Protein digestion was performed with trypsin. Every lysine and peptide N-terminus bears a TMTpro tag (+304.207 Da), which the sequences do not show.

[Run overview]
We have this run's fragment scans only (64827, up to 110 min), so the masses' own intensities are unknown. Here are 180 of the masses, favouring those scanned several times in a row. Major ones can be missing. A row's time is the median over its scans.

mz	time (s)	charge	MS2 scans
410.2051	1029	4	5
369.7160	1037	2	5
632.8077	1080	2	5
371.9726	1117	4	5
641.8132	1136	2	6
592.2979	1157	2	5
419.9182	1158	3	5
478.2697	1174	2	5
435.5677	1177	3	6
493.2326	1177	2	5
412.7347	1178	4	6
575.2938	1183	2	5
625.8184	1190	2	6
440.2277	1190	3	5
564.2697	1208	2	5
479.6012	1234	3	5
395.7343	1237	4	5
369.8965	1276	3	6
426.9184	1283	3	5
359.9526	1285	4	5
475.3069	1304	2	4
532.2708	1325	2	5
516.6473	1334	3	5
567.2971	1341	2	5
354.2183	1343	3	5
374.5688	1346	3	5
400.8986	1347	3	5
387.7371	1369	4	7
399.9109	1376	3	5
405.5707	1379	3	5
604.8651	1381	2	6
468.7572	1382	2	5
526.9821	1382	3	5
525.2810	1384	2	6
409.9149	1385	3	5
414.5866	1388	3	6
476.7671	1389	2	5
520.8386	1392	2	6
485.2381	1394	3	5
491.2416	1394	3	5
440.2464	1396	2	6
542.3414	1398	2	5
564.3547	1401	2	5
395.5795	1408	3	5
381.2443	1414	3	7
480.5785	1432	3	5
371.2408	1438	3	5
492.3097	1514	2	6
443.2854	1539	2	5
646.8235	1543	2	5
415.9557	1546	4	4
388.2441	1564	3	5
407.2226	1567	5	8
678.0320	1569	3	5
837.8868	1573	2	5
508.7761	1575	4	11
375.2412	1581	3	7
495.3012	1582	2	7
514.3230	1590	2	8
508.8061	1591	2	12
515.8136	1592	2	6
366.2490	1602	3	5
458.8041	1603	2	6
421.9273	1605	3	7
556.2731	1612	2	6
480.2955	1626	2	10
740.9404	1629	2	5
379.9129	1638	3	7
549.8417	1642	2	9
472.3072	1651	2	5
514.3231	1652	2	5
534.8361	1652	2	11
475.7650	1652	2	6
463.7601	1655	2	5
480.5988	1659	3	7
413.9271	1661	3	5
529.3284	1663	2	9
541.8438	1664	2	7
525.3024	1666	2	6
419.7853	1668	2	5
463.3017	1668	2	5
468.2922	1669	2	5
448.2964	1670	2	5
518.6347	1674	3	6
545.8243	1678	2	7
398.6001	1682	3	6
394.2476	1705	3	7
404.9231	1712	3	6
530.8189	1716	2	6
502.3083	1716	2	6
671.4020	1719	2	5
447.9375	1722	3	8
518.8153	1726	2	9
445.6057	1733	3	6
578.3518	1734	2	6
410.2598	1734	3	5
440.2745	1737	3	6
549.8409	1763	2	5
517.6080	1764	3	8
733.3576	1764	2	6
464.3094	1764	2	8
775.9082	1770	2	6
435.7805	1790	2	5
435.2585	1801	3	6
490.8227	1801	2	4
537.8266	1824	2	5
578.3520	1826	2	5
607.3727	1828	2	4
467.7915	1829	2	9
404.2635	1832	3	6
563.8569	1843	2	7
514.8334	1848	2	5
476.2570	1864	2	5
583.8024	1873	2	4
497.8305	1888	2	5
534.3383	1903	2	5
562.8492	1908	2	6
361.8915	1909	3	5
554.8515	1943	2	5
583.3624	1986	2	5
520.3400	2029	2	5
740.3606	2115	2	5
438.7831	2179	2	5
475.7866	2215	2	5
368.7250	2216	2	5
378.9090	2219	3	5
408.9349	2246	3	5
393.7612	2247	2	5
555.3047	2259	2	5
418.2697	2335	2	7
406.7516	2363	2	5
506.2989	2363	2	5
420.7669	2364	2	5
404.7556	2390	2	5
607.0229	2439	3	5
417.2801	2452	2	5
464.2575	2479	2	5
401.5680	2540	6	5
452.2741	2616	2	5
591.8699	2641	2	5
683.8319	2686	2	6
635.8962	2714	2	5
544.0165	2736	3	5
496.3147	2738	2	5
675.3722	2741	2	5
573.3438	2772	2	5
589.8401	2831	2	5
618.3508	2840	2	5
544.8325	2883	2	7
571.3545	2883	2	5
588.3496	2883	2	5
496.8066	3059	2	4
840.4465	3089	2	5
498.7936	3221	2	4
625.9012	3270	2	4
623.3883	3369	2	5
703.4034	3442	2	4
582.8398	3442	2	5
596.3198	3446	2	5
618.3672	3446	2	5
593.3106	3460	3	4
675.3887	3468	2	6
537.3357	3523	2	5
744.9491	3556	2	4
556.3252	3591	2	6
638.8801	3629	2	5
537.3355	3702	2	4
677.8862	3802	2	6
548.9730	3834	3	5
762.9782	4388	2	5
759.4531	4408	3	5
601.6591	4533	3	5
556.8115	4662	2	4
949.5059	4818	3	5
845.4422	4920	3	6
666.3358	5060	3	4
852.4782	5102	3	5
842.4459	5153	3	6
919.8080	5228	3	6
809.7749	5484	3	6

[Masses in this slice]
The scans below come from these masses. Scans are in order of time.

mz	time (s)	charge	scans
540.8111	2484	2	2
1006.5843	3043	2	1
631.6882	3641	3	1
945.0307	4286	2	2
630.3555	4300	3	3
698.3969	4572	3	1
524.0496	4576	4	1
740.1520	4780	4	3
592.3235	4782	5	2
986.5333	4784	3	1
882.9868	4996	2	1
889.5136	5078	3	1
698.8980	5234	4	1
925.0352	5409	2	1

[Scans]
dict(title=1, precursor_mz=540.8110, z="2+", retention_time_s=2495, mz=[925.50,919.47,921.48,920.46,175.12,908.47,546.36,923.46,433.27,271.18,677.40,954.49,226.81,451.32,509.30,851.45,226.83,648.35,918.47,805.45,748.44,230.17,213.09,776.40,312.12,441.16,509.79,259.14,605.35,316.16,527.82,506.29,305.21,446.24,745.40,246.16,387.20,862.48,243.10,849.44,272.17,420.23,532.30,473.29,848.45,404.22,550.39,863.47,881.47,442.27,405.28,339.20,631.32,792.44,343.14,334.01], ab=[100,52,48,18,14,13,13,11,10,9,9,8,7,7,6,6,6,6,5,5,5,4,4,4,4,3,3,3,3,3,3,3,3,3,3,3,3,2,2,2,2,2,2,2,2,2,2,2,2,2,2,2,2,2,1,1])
Annotated peaks:
175.12: y1 +R
404.22: y4 +AGT
648.35: y6 +LM
433.27: b1 +Q
546.36: b2 +L
677.40: b3 +M
748.44: b4 +A
805.45: b5 +G
259.14: y2-NH3
316.16: y3-NH3
387.20: y4-NH3
631.32: y6-NH3
405.28: a1
532.30: precursor-NH3(2+)
305.21: intact tag
Best match: QLMAGTR
Probability: 99%
Not ruled out: -

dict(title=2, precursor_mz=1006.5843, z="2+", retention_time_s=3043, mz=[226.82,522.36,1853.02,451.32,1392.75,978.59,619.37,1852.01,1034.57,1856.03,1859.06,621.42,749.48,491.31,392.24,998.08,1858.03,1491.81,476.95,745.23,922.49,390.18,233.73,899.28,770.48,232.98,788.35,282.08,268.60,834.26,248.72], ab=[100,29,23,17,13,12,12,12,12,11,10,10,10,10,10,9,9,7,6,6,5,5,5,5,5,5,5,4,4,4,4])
Annotated peaks:
451.32: y1 +K
522.36: y2 +A
621.42: y3 +V
749.48: y4 +Q
978.59: y6 +TQ
392.24: b1 +S
491.31: b2 +V
619.37: b3 +Q
1034.57: b8
Best match: SVQGGSTITQQVAK
Probability: 99%
Not ruled out: -

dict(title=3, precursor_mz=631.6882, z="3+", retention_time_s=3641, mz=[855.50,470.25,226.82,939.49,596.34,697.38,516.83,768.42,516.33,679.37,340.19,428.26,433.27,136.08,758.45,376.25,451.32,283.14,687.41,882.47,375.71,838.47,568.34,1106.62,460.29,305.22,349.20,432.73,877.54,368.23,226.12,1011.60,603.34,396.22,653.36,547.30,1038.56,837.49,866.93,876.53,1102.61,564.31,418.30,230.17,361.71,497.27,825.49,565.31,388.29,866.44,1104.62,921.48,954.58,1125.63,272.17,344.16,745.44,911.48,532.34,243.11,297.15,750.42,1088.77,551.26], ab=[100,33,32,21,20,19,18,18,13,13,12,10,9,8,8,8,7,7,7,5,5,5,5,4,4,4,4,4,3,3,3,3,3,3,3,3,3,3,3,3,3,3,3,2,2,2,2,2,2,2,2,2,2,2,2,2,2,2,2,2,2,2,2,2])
Annotated peaks:
460.29: y4
687.41: y6 +NI
758.45: y7 +A
855.50: y8 +P
428.26: y8(2+)
954.58: y9 +V
1011.60: y10 +G
1125.63: y11 +N
376.25: b1 +A
433.27: b2 +G
596.34: b3 +Y
697.38: b4 +T
768.42: b5 +A
882.47: b6 +N
939.49: b7 +G
1038.56: b8 +V
837.49: y8-H2O
838.47: y8-NH3
679.37: b4-H2O
750.42: b5-H2O
921.48: b7-H2O
568.34: a3
243.11: ANG internal
283.14: PAN internal
344.16: TANG internal
396.22: PANI internal
136.08: Y immonium
305.22: intact tag
Best match: AGYTANGVPANISVVR
Probability: 99%
Not ruled out: -

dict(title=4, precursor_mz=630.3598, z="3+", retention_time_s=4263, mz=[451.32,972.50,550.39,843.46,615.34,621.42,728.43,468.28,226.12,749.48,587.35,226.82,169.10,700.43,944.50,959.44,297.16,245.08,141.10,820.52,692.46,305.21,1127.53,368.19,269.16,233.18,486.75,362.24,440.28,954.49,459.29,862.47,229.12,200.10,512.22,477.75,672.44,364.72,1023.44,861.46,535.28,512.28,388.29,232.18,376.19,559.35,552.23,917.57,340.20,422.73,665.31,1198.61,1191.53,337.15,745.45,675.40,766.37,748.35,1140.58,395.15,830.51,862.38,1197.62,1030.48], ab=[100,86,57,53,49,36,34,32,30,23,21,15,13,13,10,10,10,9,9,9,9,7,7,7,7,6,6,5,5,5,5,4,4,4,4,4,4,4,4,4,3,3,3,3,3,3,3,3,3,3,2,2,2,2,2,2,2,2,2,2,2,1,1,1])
Annotated peaks:
451.32: y1 +K
550.39: y2 +V
621.42: y3 +A
692.46: y4 +A
749.48: y5 +G
820.52: y6 +A
917.57: y7 +P
459.29: y7(2+)
468.28: b1 +Y
615.34: b2 +F
728.43: b3 +I
843.46: b4 +D
972.50: b5 +E
1140.58: b7 +PA
1197.62: b8 +G
954.49: b5-H2O
440.28: a1
587.35: a2
700.43: a3
944.50: a5
141.10: PA-CO internal
169.10: PA internal
200.10: AGA internal
226.12: PAG internal
229.12: ID internal
245.08: DE internal
297.16: PAGA internal
368.19: PAGAA internal
376.19: FID internal
305.21: intact tag
Best match: YFIDEPAGAAVK
Probability: 99%
Not ruled out: -
Probable co-eluting peptide: GPQLPAPNM[Oxidation]LMMDR/3 at m/z 630.99, with y4 552.23, y5 665.31, y8 1023.44, y10 1191.53

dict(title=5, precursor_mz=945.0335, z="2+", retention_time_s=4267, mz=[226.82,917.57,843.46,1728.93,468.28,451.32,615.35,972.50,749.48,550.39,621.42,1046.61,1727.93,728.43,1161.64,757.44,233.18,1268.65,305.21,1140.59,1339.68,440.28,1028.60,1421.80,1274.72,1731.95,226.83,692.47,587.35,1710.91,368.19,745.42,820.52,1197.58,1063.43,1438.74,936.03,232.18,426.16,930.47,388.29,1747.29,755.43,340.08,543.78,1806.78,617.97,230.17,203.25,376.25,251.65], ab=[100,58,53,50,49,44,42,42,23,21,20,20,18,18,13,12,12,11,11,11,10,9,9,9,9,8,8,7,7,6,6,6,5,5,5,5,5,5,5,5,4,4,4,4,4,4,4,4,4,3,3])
The same neutral mass as scan 4, in a different charge state and at about the same time. The peaks in common include that scan's b7, y1, y2, y3, y4, y5, y6 and y7.
Annotated peaks:
451.32: y1 +K
550.39: y2 +V
621.42: y3 +A
692.47: y4 +A
749.48: y5 +G
820.52: y6 +A
917.57: y7 +P
1046.61: y8 +E
1161.64: y9 +D
1274.72: y10 +I
1421.80: y11 +F
468.28: b1 +Y
615.35: b2 +F
728.43: b3 +I
843.46: b4 +D
972.50: b5 +E
1140.59: b7 +PA
1268.65: b9 +GA
1339.68: b10 +A
1438.74: b11 +V
1028.60: y8-H2O
440.28: a1
587.35: a2
936.03: precursor-H2O(2+)
368.19: PAGAA internal
305.21: intact tag
Best match: YFIDEPAGAAVK
Probability: 99%
Not ruled out: -

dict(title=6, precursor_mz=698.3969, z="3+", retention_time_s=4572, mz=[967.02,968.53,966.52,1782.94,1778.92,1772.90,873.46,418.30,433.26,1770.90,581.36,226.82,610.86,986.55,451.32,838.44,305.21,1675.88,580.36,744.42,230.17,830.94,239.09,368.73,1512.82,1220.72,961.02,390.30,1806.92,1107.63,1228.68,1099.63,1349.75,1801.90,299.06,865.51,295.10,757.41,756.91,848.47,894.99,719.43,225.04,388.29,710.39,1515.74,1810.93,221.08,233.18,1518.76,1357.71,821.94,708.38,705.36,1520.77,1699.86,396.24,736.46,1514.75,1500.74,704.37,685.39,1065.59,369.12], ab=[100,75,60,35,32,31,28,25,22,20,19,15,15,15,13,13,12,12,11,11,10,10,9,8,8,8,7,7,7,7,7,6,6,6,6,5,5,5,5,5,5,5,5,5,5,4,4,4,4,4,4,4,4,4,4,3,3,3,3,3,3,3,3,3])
Annotated peaks:
451.32: y1 +K
580.36: y2 +E
736.46: y3 +R
368.73: y3(2+)
865.51: y4 +E
433.26: y4(2+)
1107.63: y6 +LE
1220.72: y7 +L
610.86: y7(2+)
1349.75: y8 +E
1512.82: y9 +Y
756.91: y9(2+)
1675.88: y10 +Y
838.44: y10(2+)
418.30: b1 +L
581.36: b2 +Y
744.42: b3 +Y
873.46: b4 +E
986.55: b5 +L
1099.63: b6 +L
1228.68: b7 +E
1357.71: b8 +E
757.41: b9(2+) +R
821.94: b10(2+) +E
719.43: y3-NH3
848.47: y4-NH3
390.30: a1
305.21: intact tag
Best match: LYYELLEEREK
Probability: 99%
Not ruled out: -

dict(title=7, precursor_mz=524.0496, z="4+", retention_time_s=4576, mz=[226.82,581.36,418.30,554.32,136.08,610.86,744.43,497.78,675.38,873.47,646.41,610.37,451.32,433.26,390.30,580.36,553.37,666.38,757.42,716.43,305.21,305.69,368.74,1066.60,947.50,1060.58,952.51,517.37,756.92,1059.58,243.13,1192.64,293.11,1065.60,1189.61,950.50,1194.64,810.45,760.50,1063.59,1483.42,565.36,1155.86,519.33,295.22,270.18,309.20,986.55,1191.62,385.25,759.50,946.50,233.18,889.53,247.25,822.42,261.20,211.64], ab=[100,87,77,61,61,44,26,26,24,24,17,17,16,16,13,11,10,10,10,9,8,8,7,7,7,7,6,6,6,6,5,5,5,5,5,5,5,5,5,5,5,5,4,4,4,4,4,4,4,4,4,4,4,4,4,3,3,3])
Same neutral mass as scan 6, at another charge and at about the same time. Recurring here: scan 6's b5, b9(2+), y1, y2, y3(2+), y4(2+), y7(2+) and y9(2+).
Annotated peaks:
451.32: y1 +K
580.36: y2 +E
368.74: y3(2+) +R
433.26: y4(2+) +E
497.78: y5(2+) +E
554.32: y6(2+) +L
610.86: y7(2+) +L
675.38: y8(2+) +E
756.92: y9(2+) +Y
418.30: b1 +L
581.36: b2 +Y
744.43: b3 +Y
873.47: b4 +E
986.55: b5 +L
757.42: b9(2+)
666.38: y8-H2O(2+)
390.30: a1
553.37: a2
716.43: a3
243.13: EL internal
293.11: YE internal
136.08: Y immonium
305.21: intact tag
Best match: LYYELLEEREK
Probability: 99%
Not ruled out: -
Probable co-eluting peptide: IVELEAPQLPR/3 at m/z 523.65, with y3 385.25, b2 517.37, y5 610.37, b3 646.41, b4 759.50, y7 810.45

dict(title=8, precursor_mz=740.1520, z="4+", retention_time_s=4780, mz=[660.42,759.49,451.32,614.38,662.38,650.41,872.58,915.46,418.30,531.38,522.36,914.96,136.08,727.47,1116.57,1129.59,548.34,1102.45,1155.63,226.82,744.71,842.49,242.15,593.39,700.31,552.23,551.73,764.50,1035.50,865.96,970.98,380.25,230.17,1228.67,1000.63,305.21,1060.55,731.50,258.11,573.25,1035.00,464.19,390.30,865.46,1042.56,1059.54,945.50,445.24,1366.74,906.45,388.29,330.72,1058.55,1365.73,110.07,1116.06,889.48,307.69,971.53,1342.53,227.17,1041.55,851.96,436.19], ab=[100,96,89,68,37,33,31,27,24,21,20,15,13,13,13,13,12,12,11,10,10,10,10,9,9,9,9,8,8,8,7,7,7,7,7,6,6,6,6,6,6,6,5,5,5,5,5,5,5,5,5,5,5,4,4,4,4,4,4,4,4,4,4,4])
Annotated peaks:
451.32: y1 +K
614.38: y2 +Y
307.69: y2(2+)
727.47: y3 +L
842.49: y4 +D
971.53: y5 +E
1042.56: y6 +A
1228.67: y8 +VS
1365.73: y9 +H
914.96: y13(2+)
418.30: b1 +I
531.38: b2 +L
660.42: b3 +E
759.49: b4 +V
872.58: b5 +L
1000.63: b6 +Q
865.46: b12(2+)
1058.55: b16(2+)
1116.06: b17(2+) +D
906.45: y13-NH3(2+)
1035.00: y15-NH3(2+)
390.30: a1
731.50: a4
242.15: LQ internal
258.11: QE internal
464.19: PDNH internal
700.31: PDNHHV internal
110.07: H immonium
136.08: Y immonium
305.21: intact tag
865.96: b12(2+) iso1
915.46: y13(2+) iso1
1035.50: y15-NH3(2+) iso1
1366.74: y9 iso1
Best match: ILEVLQEPDNHHVSAEDLYK
Probability: 99%
Not ruled out: -

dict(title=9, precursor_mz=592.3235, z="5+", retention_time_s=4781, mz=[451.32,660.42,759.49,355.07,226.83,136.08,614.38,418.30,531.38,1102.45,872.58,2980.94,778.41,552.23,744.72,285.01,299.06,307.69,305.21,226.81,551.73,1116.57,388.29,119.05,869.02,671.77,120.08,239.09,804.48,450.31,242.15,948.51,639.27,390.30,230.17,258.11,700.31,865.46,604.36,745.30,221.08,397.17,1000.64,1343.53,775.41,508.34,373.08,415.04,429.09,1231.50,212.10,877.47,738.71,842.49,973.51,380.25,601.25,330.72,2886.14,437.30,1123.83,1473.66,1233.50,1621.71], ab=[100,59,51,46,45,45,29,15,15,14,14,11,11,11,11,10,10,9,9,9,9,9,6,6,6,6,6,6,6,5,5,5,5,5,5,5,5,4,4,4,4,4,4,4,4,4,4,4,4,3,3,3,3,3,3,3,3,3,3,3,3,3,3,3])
The same neutral mass as scan 8, in a different charge state and at about the same time. Shared peaks include that scan's b4, b5, b6, b12(2+), y1, y2, y2(2+) and y4.
Annotated peaks:
451.32: y1 +K
614.38: y2 +Y
307.69: y2(2+)
842.49: y4 +DL
418.30: b1 +I
531.38: b2 +L
660.42: b3 +E
759.49: b4 +V
872.58: b5 +L
1000.64: b6 +Q
865.46: b12(2+)
390.30: a1
242.15: LQ internal
258.11: QE internal
601.25: PDNHH internal
700.31: PDNHHV internal
136.08: Y immonium
305.21: intact tag
Best match: ILEVLQEPDNHHVSAEDLYK
Probability: 99%
Not ruled out: -
Probable co-eluting peptide: IADLSPTNEFIPR/3 at m/z 593.00, with b3 604.36, y6 775.41, b5 804.48, y8 973.51

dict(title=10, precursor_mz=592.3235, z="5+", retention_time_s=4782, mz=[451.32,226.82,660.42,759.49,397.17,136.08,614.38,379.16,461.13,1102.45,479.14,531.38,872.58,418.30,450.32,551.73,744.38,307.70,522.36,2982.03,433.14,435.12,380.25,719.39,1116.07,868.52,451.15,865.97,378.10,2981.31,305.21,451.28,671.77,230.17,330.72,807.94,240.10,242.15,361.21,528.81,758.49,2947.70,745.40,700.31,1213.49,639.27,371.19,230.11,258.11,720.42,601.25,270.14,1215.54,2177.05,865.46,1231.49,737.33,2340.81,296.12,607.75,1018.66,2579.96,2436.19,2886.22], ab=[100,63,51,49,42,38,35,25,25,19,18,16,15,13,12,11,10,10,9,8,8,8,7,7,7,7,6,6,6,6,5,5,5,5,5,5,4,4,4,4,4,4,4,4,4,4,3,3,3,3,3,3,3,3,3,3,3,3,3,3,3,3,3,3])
The same precursor as scan 9 and at about the same time. Recurring here: that scan's b2, b3, b4, b5, b12(2+), y1, y2 and y2(2+).
Annotated peaks:
451.32: y1 +K
614.38: y2 +Y
307.70: y2(2+)
418.30: b1 +I
531.38: b2 +L
660.42: b3 +E
759.49: b4 +V
872.58: b5 +L
865.46: b12(2+)
1116.07: b17(2+)
744.38: b17(3+)
230.11: QE-CO internal
240.10: QE-H2O internal
242.15: LQ internal
258.11: QE internal
371.19: LQE internal
601.25: PDNHH internal
700.31: PDNHHV internal
136.08: Y immonium
305.21: intact tag
865.97: b12(2+) iso1
Best match: ILEVLQEPDNHHVSAEDLYK
Probability: 90%
Not ruled out: -

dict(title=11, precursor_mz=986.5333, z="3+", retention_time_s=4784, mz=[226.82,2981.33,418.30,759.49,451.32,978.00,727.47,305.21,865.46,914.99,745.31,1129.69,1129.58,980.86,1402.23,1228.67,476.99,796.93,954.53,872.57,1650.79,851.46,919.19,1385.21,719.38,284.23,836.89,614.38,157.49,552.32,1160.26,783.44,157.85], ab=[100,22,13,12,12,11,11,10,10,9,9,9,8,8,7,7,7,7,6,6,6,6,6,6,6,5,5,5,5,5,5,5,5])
Same neutral mass as scan 8, at another charge and at about the same time. Shared peaks include that scan's b1, b4, b5, b12(2+), y1, y2, y3 and y8.
Annotated peaks:
451.32: y1 +K
614.38: y2 +Y
727.47: y3 +L
1228.67: y8
418.30: b1 +I
759.49: b4 +LEV
872.57: b5 +L
796.93: b11(2+)
865.46: b12(2+) +H
914.99: b13(2+) +V
980.86: precursor-NH3(3+)
305.21: intact tag
Best match: ILEVLQEPDNHHVSAEDLYK
Probability: 99%
Not ruled out: -

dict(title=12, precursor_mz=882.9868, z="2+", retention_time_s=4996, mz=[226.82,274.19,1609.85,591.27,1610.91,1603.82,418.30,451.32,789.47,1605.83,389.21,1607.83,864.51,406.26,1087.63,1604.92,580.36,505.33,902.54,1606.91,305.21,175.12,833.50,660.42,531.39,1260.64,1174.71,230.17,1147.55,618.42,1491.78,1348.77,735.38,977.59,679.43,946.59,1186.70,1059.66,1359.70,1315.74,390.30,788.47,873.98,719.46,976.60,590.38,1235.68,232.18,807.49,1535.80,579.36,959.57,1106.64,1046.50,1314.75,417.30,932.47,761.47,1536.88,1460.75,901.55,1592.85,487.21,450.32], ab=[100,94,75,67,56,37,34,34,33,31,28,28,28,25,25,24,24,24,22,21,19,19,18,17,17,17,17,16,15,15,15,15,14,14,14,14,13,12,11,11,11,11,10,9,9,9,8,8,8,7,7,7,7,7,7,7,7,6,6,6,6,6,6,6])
Annotated peaks:
175.12: y1 +R
274.19: y2 +V
389.21: y3 +D
591.27: y5 +SD
932.47: y8 +LLD
1046.50: y9 +N
1147.55: y10 +T
1260.64: y11 +L
1359.70: y12 +V
406.26: b1 +T
505.33: b2 +V
618.42: b3 +L
719.46: b4 +T
833.50: b5 +N
946.59: b6 +L
1059.66: b7 +L
1174.71: b8 +D
1491.78: b11 +SDD
487.21: y4-NH3
873.98: precursor-H2O(2+)
305.21: intact tag
Best match: TVLTNLLDSDDVR
Probability: 99%
Not ruled out: -

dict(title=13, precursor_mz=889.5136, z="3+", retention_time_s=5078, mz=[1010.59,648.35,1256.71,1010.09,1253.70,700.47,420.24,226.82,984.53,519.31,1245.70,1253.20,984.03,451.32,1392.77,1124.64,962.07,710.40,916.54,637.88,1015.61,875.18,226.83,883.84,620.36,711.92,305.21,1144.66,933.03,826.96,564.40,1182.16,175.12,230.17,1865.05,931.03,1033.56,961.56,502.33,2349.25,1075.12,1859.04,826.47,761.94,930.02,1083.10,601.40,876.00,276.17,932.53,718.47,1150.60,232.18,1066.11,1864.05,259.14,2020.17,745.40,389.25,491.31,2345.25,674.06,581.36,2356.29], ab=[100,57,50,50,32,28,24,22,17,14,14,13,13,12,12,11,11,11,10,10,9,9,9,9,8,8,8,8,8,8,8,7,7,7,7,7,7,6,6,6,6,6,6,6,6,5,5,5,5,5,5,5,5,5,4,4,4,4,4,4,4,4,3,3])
Annotated peaks:
175.12: y1 +R
276.17: y2 +T
389.25: y3 +I
502.33: y4 +L
601.40: y5 +V
700.47: y6 +V
916.54: y8 +TD
1015.61: y9 +V
1144.66: y10 +E
1245.70: y11 +T
1392.77: y12 +F
961.56: y14(2+) +PK
1010.09: y15(2+) +P
420.24: b1 +D
519.31: b2 +V
648.35: b3 +E
745.40: b4 +P
637.88: b6(2+) +PK
761.94: b8(2+) +FT
876.00: b10(2+) +EV
984.03: b12(2+) +TD
1033.56: b13(2+) +V
1083.10: b14(2+) +V
259.14: y2-NH3
1066.11: y16-NH3(2+)
491.31: a2
620.36: a3
883.84: precursor-NH3(3+)
305.21: intact tag
962.07: y14(2+) iso1
984.53: b12(2+) iso1
1010.59: y15(2+) iso1
Best match: DVEPPKFTEVTDVVLITR
Probability: 99%
Not ruled out: -

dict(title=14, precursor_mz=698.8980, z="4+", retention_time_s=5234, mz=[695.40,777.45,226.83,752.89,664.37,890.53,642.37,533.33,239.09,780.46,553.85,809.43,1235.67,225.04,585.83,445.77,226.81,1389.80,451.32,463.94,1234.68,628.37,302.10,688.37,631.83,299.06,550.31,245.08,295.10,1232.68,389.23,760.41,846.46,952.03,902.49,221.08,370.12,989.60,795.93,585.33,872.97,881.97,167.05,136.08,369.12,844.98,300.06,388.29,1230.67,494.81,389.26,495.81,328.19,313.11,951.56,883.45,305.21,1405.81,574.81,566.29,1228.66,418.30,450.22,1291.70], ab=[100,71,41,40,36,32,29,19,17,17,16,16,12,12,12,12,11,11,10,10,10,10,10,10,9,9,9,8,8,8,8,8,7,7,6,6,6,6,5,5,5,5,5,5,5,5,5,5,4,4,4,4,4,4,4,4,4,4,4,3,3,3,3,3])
Annotated peaks:
451.32: y1 +K
389.26: y4(2+) +GLR
553.85: y7(2+) +SLE
1389.80: y10 +PAD
695.40: y10(2+)
463.94: y10(3+)
780.46: y12(2+) +GI
844.98: y13(2+) +E
902.49: y14(2+) +D
952.03: y15(2+) +V
418.30: b1 +I
533.33: b2 +D
664.37: b3 +M
777.45: b4 +I
890.53: b5 +I
989.60: b6 +V
245.08: DE internal
302.10: DEG internal
328.19: IVD internal
305.21: intact tag
Best match: IDMIIVDEGIPADSLEGLRK
Probability: 99%
Not ruled out: -

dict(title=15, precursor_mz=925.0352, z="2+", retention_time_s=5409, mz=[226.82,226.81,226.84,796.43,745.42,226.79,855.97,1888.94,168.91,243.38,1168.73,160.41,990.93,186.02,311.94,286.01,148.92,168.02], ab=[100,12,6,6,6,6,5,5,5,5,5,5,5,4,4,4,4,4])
Annotated peaks: none made
Best match: unassigned

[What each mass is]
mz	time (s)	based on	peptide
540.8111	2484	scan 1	QLMAGTR
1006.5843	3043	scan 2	SVQGGSTITQQVAK
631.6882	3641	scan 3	AGYTANGVPANISVVR
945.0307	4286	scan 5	YFIDEPAGAAVK
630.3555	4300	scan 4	YFIDEPAGAAVK
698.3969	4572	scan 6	LYYELLEEREK
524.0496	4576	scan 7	LYYELLEEREK
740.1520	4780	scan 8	ILEVLQEPDNHHVSAEDLYK
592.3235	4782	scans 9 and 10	ILEVLQEPDNHHVSAEDLYK
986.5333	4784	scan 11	ILEVLQEPDNHHVSAEDLYK
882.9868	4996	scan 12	TVLTNLLDSDDVR
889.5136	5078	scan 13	DVEPPKFTEVTDVVLITR
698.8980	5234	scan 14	IDMIIVDEGIPADSLEGLRK
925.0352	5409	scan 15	not assigned